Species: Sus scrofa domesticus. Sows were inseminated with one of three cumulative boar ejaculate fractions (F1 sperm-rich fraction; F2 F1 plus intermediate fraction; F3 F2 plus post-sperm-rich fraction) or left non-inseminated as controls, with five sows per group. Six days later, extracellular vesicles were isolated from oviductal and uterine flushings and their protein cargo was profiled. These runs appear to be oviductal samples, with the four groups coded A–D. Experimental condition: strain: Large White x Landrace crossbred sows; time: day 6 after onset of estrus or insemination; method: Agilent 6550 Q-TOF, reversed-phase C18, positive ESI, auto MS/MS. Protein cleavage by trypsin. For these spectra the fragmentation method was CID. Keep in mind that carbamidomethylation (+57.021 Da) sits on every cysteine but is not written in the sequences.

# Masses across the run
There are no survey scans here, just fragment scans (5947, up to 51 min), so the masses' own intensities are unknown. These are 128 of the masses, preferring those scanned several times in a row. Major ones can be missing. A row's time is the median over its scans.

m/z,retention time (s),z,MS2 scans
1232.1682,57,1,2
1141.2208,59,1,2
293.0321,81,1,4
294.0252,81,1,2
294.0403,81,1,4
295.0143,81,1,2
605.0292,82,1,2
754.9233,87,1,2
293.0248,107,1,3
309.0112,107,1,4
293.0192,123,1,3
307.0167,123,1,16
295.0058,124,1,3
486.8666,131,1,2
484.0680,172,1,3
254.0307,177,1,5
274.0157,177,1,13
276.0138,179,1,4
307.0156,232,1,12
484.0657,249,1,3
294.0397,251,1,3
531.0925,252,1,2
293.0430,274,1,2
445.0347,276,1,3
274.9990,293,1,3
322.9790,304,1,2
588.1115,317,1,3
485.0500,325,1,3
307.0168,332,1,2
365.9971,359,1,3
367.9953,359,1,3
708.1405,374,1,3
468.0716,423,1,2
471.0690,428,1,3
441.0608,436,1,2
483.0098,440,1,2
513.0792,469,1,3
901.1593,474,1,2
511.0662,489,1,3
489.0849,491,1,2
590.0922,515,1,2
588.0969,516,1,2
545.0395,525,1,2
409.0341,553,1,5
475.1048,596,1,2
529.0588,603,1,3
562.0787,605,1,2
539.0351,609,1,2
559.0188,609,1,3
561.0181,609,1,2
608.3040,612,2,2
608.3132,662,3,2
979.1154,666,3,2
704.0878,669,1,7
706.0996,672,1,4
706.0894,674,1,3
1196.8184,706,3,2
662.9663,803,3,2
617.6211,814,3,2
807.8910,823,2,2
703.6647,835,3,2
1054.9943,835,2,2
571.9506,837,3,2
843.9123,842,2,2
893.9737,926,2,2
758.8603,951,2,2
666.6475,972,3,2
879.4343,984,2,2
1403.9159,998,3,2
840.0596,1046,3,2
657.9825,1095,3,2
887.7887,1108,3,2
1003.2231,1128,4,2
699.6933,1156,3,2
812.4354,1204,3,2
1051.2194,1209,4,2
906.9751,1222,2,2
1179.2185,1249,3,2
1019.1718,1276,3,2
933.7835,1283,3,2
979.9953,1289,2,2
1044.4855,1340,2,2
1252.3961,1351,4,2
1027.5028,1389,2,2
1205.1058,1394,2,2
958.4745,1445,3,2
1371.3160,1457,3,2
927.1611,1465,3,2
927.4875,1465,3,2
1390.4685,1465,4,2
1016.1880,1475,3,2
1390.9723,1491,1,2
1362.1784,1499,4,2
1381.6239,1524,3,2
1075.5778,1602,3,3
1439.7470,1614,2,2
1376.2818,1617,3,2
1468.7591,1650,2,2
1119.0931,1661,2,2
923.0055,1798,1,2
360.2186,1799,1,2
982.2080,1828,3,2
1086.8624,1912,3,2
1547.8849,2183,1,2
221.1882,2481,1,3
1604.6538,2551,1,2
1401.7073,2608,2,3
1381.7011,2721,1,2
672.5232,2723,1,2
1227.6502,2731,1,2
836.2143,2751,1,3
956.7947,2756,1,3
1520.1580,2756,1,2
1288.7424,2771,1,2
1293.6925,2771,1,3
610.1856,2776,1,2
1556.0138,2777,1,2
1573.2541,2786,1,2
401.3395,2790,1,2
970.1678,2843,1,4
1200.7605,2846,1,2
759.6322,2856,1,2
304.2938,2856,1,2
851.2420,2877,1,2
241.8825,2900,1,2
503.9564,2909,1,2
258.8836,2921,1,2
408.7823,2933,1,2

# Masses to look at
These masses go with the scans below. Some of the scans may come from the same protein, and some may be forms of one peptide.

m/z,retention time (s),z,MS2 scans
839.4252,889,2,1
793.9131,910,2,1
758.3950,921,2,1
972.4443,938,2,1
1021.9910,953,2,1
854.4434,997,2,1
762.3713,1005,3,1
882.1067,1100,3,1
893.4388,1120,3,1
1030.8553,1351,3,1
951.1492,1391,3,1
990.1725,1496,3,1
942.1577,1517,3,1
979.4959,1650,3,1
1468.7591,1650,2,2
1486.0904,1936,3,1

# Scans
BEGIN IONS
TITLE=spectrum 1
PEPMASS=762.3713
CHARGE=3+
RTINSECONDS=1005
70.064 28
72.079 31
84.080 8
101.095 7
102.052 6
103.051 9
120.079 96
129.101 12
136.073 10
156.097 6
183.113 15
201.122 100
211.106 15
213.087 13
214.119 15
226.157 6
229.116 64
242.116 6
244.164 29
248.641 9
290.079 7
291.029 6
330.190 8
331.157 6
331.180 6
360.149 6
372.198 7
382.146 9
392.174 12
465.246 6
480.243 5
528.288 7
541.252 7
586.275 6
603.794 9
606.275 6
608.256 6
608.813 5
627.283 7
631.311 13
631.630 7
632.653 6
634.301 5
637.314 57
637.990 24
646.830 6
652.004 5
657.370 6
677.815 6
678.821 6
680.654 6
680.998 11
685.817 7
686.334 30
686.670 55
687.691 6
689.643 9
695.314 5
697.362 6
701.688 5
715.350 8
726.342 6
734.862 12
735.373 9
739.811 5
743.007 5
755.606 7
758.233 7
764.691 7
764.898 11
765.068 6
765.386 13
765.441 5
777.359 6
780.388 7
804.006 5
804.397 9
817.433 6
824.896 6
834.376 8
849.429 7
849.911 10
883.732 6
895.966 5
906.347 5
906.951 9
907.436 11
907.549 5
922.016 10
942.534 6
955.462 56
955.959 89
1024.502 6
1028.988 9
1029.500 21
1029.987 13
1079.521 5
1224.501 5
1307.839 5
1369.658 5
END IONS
Annotation:
201.122 → a2
120.079 → immonium F
955.959 → y17++ 13C
229.116 → b2
955.462 → y17++
686.670 → y18+++ 13C
72.079 → immonium V
686.334 → y18+++
244.164 → y2
70.064 → immonium P
211.106 → b2-H2O
129.101 → y1-H2O
734.862 → y13++
136.073 → immonium Y
603.794 → y11++
1028.988 → y18++
906.951 → y16++
84.080 → immonium K-NH3
528.288 → y4
780.388 → y6
849.429 → y15++
726.342 → y13-NH3++
1369.658 → y12
1079.521 → b9
Best candidate: EVFPDTQVYAALGNHDFHPK, 99%
Protein: Acid sphingomyelinase-like phosphodiesterase (A0A480YIE4)

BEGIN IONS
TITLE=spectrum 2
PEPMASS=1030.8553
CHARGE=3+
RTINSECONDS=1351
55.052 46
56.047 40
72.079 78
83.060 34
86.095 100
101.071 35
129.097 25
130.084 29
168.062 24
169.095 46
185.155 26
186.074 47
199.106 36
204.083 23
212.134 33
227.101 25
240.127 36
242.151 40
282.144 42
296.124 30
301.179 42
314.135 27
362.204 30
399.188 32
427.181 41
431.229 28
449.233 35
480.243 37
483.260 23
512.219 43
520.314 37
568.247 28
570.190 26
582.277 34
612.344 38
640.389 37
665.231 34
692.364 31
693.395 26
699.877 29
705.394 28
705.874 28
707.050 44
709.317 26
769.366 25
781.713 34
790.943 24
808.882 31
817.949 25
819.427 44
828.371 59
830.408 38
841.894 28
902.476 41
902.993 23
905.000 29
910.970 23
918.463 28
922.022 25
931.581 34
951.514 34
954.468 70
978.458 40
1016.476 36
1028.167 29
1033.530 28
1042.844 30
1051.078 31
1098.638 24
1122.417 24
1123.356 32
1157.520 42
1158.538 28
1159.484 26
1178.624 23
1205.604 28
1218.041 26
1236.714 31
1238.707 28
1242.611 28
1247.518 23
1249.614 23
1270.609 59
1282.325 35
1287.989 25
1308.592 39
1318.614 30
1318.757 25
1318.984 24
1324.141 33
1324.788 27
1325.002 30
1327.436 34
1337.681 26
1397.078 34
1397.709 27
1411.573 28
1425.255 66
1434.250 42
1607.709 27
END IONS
Annotation:
86.095 → immonium L/I
72.079 → immonium V
1270.609 → y11
828.371 → y7
1157.520 → y10
902.476 → b17-NH3++
449.233 → y4
101.071 → immonium Q
1236.714 → b11
362.204 → y3
130.084 → y1-NH3
841.894 → y15++
431.229 → y4-H2O
910.970 → b17++
Best candidate: ILQYVLQHAVAGDPESVLDTIDTYSSQK, 90%
Protein: Catechol O-methyltransferase (A0A8D1T9I2)

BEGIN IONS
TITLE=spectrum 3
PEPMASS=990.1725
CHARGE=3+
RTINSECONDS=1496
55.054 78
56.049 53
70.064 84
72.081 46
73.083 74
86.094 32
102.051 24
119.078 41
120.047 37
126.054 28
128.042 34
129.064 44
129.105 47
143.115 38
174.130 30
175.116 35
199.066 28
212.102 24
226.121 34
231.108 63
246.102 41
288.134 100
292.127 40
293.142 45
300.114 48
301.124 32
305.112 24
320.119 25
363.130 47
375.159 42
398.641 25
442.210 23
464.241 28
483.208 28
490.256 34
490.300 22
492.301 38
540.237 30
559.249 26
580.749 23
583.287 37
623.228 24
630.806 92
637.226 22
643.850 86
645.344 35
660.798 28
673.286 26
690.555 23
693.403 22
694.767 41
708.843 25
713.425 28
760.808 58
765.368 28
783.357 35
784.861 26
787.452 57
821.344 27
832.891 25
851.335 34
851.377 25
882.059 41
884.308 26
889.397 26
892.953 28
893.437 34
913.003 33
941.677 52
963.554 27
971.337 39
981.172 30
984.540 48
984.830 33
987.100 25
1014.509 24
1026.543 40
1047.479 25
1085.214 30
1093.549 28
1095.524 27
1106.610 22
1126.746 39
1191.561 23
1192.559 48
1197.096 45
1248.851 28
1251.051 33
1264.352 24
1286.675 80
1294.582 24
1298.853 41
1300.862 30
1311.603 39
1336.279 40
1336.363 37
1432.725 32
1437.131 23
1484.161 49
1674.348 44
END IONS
Annotation:
643.850 → y12++
70.064 → immonium P
1286.675 → y12
787.452 → y7
363.130 → b4
72.081 → immonium V
86.094 → immonium L/I
1432.725 → y27-NH3++
559.249 → b6-CH4SO
851.377 → b8
1191.561 → b11
Best candidate: SGM(ox)ALM(ox)EVNLLSGFTVPSDSLPLSETLK, 60%
Protein: CD109 molecule (A0A8D1YUA6), if the peptide is right

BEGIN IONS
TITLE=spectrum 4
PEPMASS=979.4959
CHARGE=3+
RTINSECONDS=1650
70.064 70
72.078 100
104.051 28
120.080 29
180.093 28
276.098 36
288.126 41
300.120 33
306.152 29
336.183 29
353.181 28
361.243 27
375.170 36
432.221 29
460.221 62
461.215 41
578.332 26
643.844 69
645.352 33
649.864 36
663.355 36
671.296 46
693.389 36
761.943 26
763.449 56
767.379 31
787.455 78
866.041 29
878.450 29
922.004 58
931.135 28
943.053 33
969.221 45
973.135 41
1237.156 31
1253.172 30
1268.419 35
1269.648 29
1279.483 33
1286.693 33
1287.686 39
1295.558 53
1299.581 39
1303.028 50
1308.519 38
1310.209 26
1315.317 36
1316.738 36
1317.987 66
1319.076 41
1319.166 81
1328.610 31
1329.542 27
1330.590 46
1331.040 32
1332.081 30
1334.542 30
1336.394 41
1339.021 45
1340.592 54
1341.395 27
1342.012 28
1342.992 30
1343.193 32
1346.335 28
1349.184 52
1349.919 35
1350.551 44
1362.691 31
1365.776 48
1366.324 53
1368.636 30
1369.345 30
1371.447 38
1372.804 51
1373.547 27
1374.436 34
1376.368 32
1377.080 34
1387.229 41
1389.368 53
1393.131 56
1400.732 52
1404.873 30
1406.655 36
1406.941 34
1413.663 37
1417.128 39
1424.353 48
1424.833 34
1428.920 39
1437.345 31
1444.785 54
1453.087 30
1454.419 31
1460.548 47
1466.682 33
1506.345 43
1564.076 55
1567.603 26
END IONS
Annotation:
787.455 → y7
70.064 → immonium P
643.844 → y12++
460.221 → b5
276.098 → b3
120.080 → immonium F
1269.648 → y12-NH3
104.051 → immonium M
361.243 → y3
Best candidate: SGMALMEVNLLSGFTVPSDSLPLSETLK, 60%
Protein: CD109 molecule (A0A8D1YUA6), if the peptide is right

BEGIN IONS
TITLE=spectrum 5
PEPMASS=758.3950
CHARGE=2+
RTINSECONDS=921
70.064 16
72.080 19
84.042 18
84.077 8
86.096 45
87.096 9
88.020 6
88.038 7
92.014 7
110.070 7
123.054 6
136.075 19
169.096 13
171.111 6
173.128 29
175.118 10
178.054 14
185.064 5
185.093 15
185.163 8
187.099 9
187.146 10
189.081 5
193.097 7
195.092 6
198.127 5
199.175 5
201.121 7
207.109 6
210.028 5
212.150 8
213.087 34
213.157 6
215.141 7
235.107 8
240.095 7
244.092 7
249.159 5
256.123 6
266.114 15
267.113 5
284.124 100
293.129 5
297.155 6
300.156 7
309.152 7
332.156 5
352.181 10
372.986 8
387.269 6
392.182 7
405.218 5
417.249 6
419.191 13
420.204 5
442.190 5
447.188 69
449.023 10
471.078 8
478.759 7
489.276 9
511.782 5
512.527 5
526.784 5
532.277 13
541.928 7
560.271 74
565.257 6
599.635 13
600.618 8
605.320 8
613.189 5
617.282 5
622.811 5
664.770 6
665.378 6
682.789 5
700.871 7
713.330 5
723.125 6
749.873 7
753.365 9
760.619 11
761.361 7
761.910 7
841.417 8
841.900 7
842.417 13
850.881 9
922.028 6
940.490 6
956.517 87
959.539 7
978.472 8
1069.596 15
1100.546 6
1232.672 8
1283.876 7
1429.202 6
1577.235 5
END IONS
Annotation:
284.124 → b3
956.517 → y8
560.271 → b5
447.188 → b4
86.096 → immonium L/I
213.087 → b2
72.080 → immonium V
136.075 → immonium Y
70.064 → immonium P
185.093 → a2
1069.596 → y9
266.114 → b3-H2O
419.191 → a4
532.277 → a5
169.096 → internal PA
175.118 → y1
1232.672 → y10
235.107 → internal AY
244.092 → internal QD
700.871 → y12++
478.759 → y8++
749.873 → precursor-NH3++
88.038 → a1
387.269 → y3
526.784 → y9-NH3++
Best candidate: DPAYLPTQQDVLR, 99%
Protein: Guanine nucleotide-binding protein G(q) subunit alpha (GNAQ, Q2PKF4)

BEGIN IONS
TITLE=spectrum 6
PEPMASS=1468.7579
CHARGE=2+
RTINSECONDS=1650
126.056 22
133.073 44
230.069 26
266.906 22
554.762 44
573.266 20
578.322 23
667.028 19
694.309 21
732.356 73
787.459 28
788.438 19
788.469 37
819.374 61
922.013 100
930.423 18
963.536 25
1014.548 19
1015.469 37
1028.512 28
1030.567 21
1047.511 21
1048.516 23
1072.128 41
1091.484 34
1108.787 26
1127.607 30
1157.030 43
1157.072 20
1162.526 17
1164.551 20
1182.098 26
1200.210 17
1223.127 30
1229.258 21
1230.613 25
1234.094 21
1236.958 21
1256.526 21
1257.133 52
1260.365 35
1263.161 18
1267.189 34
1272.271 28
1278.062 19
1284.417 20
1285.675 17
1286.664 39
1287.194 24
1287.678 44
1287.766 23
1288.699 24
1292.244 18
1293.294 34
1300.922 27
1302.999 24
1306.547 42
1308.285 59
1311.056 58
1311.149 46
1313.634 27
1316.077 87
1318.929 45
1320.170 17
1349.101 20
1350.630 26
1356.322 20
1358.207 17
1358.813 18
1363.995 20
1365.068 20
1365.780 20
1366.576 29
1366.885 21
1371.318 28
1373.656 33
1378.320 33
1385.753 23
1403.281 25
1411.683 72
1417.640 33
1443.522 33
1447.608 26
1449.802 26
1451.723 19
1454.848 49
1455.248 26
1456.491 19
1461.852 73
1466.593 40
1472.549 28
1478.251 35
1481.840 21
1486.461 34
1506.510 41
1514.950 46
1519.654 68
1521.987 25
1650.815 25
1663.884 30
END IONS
Annotation:
819.374 → b8
1287.678 → y12 13C
1286.664 → y12
787.459 → y7
1650.815 → b16
1230.613 → y23-NH3++
1287.194 → y24-NH3++
1385.753 → y13
Best candidate: SGMALMEVNLLSGFTVPSDSLPLSETLK, 60%
Protein: CD109 molecule (A0A8D1YUA6), if the peptide is right

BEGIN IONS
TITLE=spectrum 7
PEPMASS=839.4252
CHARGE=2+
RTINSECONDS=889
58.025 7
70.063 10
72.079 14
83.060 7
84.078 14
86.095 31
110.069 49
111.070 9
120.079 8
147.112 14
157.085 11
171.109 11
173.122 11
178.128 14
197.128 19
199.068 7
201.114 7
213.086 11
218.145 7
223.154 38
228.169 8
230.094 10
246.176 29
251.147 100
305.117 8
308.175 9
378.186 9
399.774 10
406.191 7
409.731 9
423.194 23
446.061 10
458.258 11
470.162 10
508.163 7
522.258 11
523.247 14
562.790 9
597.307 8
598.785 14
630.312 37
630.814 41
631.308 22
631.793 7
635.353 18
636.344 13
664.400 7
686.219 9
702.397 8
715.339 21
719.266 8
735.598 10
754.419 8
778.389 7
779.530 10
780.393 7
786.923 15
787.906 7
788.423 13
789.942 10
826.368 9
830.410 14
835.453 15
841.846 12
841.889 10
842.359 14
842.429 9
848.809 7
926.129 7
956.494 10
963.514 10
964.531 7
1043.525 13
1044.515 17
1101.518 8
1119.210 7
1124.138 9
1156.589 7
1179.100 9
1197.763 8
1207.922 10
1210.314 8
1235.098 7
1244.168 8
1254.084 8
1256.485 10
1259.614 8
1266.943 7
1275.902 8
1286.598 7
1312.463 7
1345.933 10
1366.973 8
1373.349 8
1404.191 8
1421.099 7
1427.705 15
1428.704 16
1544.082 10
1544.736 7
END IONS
Annotation:
251.147 → b2
110.069 → immonium H
223.154 → a2
86.095 → immonium L/I
246.176 → y2
423.194 → b4
715.339 → y6
635.353 → b6
1428.704 → y13 13C
1427.705 → y13
835.453 → b8
72.079 → immonium V
830.410 → precursor-H2O++
147.112 → y1
1043.525 → y9
522.258 → b5
458.258 → y4
70.063 → immonium P
963.514 → b9
956.494 → y8
826.368 → y7-NH3
308.175 → b3
228.169 → y2-H2O
1156.589 → y10
Best candidate: HLGDVISIQPCPDVK, 99%
Protein: Transitional endoplasmic reticulum ATPase (VCP, P03974)

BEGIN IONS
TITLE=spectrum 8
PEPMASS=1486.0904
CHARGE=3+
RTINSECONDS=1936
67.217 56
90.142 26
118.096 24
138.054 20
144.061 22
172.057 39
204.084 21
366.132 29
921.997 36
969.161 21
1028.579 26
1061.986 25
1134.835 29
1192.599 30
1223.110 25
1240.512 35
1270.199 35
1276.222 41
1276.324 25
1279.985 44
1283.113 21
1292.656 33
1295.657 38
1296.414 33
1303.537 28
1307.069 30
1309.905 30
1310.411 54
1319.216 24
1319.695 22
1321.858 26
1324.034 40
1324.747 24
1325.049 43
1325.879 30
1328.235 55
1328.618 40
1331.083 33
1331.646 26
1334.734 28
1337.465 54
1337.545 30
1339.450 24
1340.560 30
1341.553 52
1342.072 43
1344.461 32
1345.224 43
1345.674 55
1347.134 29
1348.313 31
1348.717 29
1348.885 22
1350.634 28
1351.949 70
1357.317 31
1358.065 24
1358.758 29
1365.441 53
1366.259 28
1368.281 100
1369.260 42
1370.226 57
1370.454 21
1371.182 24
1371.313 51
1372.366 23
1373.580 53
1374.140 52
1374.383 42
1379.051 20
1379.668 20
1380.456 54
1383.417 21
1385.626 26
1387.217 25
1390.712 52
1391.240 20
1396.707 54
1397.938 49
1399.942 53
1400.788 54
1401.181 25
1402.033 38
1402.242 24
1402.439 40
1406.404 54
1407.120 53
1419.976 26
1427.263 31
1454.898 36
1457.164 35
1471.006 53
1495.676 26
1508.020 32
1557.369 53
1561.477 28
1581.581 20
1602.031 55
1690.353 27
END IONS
Annotation: no ion series assigned
Best candidate: unassigned

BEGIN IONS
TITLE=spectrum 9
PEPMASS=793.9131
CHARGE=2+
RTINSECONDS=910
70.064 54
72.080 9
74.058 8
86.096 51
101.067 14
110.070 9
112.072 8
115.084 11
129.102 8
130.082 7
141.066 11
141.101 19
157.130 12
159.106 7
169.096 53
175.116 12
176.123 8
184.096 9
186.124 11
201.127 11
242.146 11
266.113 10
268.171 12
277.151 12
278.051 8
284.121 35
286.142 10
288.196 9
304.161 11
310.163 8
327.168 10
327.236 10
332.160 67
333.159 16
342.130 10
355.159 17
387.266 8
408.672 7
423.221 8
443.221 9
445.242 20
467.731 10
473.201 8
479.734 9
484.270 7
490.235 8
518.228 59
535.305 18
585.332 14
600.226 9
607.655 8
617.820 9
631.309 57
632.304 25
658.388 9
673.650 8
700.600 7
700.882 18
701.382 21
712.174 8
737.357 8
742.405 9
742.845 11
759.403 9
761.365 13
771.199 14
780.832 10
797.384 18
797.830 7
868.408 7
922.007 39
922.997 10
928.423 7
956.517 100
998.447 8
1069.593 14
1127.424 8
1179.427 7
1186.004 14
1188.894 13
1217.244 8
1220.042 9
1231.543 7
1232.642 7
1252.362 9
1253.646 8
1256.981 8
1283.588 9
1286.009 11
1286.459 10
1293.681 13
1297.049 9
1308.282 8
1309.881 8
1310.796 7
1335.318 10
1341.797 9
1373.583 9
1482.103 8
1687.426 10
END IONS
Against scan 5, this peptide measures about 71.04 Da heavier. Shared peaks include that scan's y1, y3, y8, y9 and y12++. Moved by the same mass: scan 5's b2 to 284.121 (b3 here), b3 to 355.159 (b4 here), b4 to 518.228 (b5 here), b5 to 631.309 (b6 here).
Annotation:
956.517 → y8
332.160 → internal PAY
518.228 → b5
631.309 → b6
70.064 → immonium P
86.096 → immonium L/I
284.121 → b3
701.382 → y12++ 13C
445.242 → internal PAYL
535.305 → y9++
700.882 → y12++
355.159 → b4
1069.593 → y9
175.116 → y1
266.113 → b3-H2O
72.080 → immonium V
288.196 → y2
387.266 → y3
74.058 → immonium T
1232.642 → y10
Best candidate: ADPAYLPTQQDVLR, 99%
Protein: Guanine nucleotide-binding protein G(q) subunit alpha (GNAQ, Q2PKF4)

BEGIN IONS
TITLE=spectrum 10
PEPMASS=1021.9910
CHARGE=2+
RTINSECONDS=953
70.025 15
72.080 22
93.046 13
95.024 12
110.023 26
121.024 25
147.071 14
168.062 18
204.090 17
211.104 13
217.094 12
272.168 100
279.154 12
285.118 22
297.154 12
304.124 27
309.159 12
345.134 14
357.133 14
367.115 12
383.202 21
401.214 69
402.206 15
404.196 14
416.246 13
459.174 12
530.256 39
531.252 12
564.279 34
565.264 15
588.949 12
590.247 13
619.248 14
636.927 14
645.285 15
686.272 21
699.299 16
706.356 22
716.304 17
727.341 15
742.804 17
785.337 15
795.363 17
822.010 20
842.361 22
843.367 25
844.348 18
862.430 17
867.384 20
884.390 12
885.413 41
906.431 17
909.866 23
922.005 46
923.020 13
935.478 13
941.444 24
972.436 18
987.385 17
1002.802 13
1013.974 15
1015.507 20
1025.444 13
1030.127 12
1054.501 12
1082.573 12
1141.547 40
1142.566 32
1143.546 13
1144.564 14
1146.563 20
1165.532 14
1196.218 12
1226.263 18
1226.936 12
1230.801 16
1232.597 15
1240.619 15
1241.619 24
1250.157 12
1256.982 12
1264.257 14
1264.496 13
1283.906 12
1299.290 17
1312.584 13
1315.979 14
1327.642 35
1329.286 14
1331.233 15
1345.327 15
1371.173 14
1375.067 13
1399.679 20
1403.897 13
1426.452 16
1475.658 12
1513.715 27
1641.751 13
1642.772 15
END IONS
Annotation:
272.168 → y2
401.214 → y3
1141.547 → y9
530.256 → b5
1327.642 → y11
564.279 → y4
1513.715 → y13
941.444 → y7
842.361 → y6
72.080 → immonium V
383.202 → y3-H2O
972.436 → y17++
699.299 → b7-NH3
1240.619 → y10
1642.772 → b15
785.337 → b8-H2O
727.341 → y5
645.285 → b6
1641.751 → y14
1054.501 → y8
Best candidate: VSNTQDASVSIVDYYEPR, 99%
Protein: CD109 molecule (A0A8D1YUA6)

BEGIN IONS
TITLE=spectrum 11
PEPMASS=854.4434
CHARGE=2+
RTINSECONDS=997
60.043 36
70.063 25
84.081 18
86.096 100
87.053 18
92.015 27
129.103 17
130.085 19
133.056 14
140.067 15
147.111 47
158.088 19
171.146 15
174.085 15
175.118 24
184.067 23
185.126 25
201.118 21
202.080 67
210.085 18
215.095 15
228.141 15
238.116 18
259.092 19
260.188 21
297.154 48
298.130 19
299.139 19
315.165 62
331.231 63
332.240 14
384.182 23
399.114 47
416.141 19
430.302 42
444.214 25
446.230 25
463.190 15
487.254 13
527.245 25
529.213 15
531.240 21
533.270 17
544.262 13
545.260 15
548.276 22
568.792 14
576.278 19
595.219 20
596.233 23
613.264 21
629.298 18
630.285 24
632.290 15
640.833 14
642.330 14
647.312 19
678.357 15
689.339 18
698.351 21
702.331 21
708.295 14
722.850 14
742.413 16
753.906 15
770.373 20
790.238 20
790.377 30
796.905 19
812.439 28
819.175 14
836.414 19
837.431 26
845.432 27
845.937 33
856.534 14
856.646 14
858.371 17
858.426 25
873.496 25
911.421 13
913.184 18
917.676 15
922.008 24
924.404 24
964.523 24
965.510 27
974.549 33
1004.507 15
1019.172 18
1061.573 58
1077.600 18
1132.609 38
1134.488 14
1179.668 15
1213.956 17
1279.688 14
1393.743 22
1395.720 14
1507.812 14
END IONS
Annotation:
86.096 → immonium L/I
202.080 → b2
331.231 → y3
315.165 → b3
1061.573 → y10
297.154 → b3-H2O
147.111 → y1
430.302 → y4
1132.609 → y11
60.043 → immonium S
845.937 → precursor-NH3++
974.549 → y9
845.432 → precursor-H2O++
873.496 → y8
630.285 → b7-NH3
184.067 → b2-H2O
1393.743 → y14
548.276 → a6
130.085 → y1-NH3
576.278 → b6
647.312 → b7
629.298 → b7-H2O
84.081 → immonium K-NH3
174.085 → a2
753.906 → y15++
1279.688 → y12
Best candidate: NSLGGFASTQDTVVALK, 99%
Protein: CD109 molecule (A0A8D1YUA6)

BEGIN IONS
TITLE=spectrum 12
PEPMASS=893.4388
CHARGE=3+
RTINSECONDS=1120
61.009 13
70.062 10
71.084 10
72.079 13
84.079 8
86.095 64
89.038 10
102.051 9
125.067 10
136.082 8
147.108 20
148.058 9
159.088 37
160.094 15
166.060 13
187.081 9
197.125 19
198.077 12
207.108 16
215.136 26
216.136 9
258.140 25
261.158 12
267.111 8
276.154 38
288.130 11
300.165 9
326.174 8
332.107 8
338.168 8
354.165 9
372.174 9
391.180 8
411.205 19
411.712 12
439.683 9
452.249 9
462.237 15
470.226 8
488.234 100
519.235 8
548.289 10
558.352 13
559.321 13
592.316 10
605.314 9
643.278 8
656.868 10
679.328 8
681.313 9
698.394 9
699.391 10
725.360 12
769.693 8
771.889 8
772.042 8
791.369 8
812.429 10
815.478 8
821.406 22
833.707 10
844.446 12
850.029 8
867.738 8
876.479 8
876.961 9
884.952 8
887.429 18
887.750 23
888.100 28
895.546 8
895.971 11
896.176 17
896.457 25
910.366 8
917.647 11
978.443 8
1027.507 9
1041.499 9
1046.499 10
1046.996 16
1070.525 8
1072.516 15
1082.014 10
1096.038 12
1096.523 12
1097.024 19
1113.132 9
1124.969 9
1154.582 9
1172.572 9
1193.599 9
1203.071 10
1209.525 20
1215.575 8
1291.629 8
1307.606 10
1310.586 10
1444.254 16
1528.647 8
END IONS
Annotation:
488.234 → y4
86.095 → immonium L/I
276.154 → y2
159.088 → immonium W
215.136 → a2
258.140 → y2-H2O
887.750 → precursor-NH3+++
821.406 → y7
1209.525 → y11
1097.024 → y19-NH3++
411.205 → y7++
887.429 → precursor-H2O+++
1046.996 → b18++ 13C
72.079 → immonium V
1096.523 → y19-H2O++
1096.038 → b19++
70.062 → immonium P
1046.499 → b18++
1310.586 → y12
1041.499 → y18++
452.249 → internal EPKP
372.174 → b3
354.165 → b3-H2O
391.180 → y3
332.107 → internal DDT
84.079 → immonium K-NH3
470.226 → y4-H2O
Best candidate: EIEPKPDFILWTGDDTPHVPDEK, 90%
Protein: Acid sphingomyelinase-like phosphodiesterase (A0A480YIE4)

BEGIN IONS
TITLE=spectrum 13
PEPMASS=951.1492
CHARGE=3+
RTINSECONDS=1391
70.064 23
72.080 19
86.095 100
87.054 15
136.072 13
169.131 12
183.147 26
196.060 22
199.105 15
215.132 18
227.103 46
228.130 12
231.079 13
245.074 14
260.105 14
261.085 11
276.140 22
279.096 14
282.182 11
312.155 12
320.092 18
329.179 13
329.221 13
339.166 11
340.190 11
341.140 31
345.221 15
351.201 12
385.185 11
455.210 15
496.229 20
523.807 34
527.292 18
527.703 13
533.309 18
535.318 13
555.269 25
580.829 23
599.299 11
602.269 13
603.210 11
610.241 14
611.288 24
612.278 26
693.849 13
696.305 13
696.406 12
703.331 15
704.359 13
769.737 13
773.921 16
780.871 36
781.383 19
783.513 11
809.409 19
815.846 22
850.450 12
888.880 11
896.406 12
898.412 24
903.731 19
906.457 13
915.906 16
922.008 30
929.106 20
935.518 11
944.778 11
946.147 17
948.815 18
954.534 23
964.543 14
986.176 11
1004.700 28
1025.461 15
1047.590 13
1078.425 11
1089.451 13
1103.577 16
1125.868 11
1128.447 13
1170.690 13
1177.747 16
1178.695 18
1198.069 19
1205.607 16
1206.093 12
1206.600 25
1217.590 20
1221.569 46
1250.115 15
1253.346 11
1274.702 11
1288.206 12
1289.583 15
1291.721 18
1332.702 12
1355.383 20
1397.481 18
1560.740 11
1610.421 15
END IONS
Annotation:
86.095 → immonium L/I
1221.569 → y11
780.871 → y14++
183.147 → a2
611.288 → y11++
70.064 → immonium P
72.080 → immonium V
1291.721 → b12
1025.461 → y9
87.054 → immonium N
602.269 → y11-H2O++
1047.590 → b10-NH3
896.406 → y8
1560.740 → y14
340.190 → internal PEL
1274.702 → b12-NH3
Best candidate: LPIPDSQVITINPELPVEEAAEDYAK, 60%
Protein: 6-phosphogluconolactonase (PGLS, A0A286ZS31), if the peptide is right

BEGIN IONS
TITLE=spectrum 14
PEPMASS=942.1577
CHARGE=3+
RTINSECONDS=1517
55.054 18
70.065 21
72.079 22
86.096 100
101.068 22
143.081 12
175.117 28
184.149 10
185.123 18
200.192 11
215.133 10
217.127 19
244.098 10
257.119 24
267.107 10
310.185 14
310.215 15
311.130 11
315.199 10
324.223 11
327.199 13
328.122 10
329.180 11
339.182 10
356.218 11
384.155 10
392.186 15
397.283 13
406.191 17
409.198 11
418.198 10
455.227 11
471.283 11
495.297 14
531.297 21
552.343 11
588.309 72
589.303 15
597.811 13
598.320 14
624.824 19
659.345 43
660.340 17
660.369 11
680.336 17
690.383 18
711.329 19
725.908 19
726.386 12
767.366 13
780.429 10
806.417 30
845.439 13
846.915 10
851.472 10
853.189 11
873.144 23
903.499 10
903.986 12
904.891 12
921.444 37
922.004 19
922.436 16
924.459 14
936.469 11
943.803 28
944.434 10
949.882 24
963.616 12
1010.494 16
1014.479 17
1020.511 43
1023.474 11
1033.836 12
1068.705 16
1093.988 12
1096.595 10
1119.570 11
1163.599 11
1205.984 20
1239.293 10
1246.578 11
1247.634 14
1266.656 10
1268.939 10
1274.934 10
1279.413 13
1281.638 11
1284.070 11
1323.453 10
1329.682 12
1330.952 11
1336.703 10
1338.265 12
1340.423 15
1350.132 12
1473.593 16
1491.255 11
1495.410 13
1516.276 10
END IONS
Annotation:
86.096 → immonium L/I
588.309 → y5
659.345 → y6
1020.511 → y9
921.444 → y8
806.417 → y7
175.117 → y1
72.079 → immonium V
531.297 → y4
70.065 → immonium P
310.215 → b3-H2O
1247.634 → y11
1119.570 → y10
552.343 → b5-H2O
356.218 → internal IEL
418.198 → y3
Best candidate: LLTIELNPDNAAIAQQVVDFAGLQDR, 90%
Protein: Catechol O-methyltransferase (A0A8D1T9I2)

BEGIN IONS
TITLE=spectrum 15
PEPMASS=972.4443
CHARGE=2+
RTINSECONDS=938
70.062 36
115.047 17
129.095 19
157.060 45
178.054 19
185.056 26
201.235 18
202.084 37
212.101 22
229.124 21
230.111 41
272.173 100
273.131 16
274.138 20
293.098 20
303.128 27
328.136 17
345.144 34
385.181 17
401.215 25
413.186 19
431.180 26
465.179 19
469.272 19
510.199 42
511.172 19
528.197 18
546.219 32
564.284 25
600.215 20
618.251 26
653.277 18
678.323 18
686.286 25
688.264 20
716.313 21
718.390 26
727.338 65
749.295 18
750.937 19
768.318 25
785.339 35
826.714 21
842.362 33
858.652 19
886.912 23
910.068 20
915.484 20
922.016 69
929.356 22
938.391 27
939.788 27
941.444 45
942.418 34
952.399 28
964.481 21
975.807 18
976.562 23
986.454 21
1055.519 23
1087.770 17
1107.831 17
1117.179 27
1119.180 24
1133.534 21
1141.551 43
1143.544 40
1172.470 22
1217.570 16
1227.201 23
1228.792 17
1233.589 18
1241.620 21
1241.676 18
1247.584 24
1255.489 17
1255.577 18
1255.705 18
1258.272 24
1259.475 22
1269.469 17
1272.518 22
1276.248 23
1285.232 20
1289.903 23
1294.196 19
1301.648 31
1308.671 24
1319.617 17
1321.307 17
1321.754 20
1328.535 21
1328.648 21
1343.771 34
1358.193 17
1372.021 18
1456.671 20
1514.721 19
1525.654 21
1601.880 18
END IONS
Relative to scan 10, this peptide measures about 99.09 Da lighter. Recurring here: scan 10's y2, y3, y4, y5, y6, y7 and y9.
Annotation:
272.173 → y2
727.338 → y5
941.444 → y7
1141.551 → y9
202.084 → b2
785.339 → b8-H2O
345.144 → internal TQD
842.362 → y6
546.219 → b5
303.128 → b3
185.056 → b2-NH3
401.215 → y3
564.284 → y4
686.286 → b7-H2O
1525.654 → b14-H2O
986.454 → b10-NH3
600.215 → b6-NH3
413.186 → b4-H2O
528.197 → b5-H2O
1217.570 → b12
Best candidate: SNTQDASVSIVDYYEPR, 99%
Protein: CD109 molecule (A0A8D1YUA6)

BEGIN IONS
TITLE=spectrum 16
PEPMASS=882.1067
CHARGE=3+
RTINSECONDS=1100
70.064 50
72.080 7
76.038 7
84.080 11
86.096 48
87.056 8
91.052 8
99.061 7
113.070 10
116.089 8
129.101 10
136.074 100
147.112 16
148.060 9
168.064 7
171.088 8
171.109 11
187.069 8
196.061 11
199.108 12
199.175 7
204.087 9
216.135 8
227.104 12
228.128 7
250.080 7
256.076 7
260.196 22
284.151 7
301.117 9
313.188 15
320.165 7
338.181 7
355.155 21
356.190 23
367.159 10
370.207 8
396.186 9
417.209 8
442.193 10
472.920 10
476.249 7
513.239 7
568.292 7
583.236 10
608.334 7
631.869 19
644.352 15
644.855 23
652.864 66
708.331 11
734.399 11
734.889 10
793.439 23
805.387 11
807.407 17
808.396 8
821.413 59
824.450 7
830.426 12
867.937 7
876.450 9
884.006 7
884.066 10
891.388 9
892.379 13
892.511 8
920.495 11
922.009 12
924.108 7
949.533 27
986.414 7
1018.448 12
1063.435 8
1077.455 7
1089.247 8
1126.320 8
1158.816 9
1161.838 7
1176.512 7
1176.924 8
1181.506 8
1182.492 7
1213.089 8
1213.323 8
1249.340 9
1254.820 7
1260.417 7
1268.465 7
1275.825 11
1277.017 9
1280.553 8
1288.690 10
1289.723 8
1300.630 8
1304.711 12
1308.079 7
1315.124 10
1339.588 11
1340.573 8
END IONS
Annotation:
136.074 → immonium Y
70.064 → immonium P
86.096 → immonium L/I
949.533 → y9
793.439 → y7
260.196 → y2
147.112 → y1
1339.588 → b12
84.080 → immonium K-NH3
367.159 → b4-H2O
129.101 → y1-H2O
583.236 → b6-NH3
442.193 → internal SPEQ
891.388 → b8
892.511 → y8
1063.435 → b10
72.080 → immonium V
513.239 → b5
1176.512 → b11
Best candidate: ASPEQSYQGDLYPTRGVGYEAILK as its M+2 isotope, 85%
Protein: G protein-coupled receptor class C group 5 member C (GPRC5C, A0A287BM30)

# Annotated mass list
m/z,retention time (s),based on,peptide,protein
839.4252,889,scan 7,HLGDVISIQPCPDVK,VCP
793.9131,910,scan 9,ADPAYLPTQQDVLR,GNAQ
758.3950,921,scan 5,DPAYLPTQQDVLR,GNAQ
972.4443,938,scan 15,SNTQDASVSIVDYYEPR,CD109 molecule (A0A8D1YUA6)
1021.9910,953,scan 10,VSNTQDASVSIVDYYEPR,CD109 molecule (A0A8D1YUA6)
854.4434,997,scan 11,NSLGGFASTQDTVVALK,CD109 molecule (A0A8D1YUA6)
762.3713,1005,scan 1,EVFPDTQVYAALGNHDFHPK,Acid sphingomyelinase-like phosphodiesterase (A0A480YIE4)
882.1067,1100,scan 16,ASPEQSYQGDLYPTRGVGYEAILK as its M+2 isotope,GPRC5C
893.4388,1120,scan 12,EIEPKPDFILWTGDDTPHVPDEK,Acid sphingomyelinase-like phosphodiesterase (A0A480YIE4)
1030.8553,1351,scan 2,ILQYVLQHAVAGDPESVLDTIDTYSSQK,Catechol O-methyltransferase (A0A8D1T9I2)
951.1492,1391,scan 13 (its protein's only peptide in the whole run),LPIPDSQVITINPELPVEEAAEDYAK (uncertain),"PGLS, if the peptide is right (rests on one peptide)"
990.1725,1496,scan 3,SGM(ox)ALM(ox)EVNLLSGFTVPSDSLPLSETLK (uncertain),"CD109 molecule (A0A8D1YUA6), if the peptide is right"
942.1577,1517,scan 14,LLTIELNPDNAAIAQQVVDFAGLQDR,Catechol O-methyltransferase (A0A8D1T9I2)
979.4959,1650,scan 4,SGMALMEVNLLSGFTVPSDSLPLSETLK (uncertain),"CD109 molecule (A0A8D1YUA6), if the peptide is right"
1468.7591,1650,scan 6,SGMALMEVNLLSGFTVPSDSLPLSETLK (uncertain),"CD109 molecule (A0A8D1YUA6), if the peptide is right"
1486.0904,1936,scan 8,not assigned,-

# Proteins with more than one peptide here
- Scans 1 and 12: 2 peptides of Acid sphingomyelinase-like phosphodiesterase (A0A480YIE4). These scans cover residues 96-118 and 137-156 of its 473 residues.
- Scans 2 and 14: 2 peptides of Catechol O-methyltransferase (A0A8D1T9I2). These scans cover residues 58-85 and 135-160 of its 270 residues.
- Scans 5 and 9: 2 peptides of Guanine nucleotide-binding protein G(q) subunit alpha (GNAQ, Q2PKF4). These scans cover residues 168-181 of its 359 residues.
- Scans 10, 11 and 15: 3 peptides of CD109 molecule (A0A8D1YUA6). These scans cover residues 1174-1190 and 1372-1389 of its 1450 residues. Scans 3, 4 and 6 may belong here too.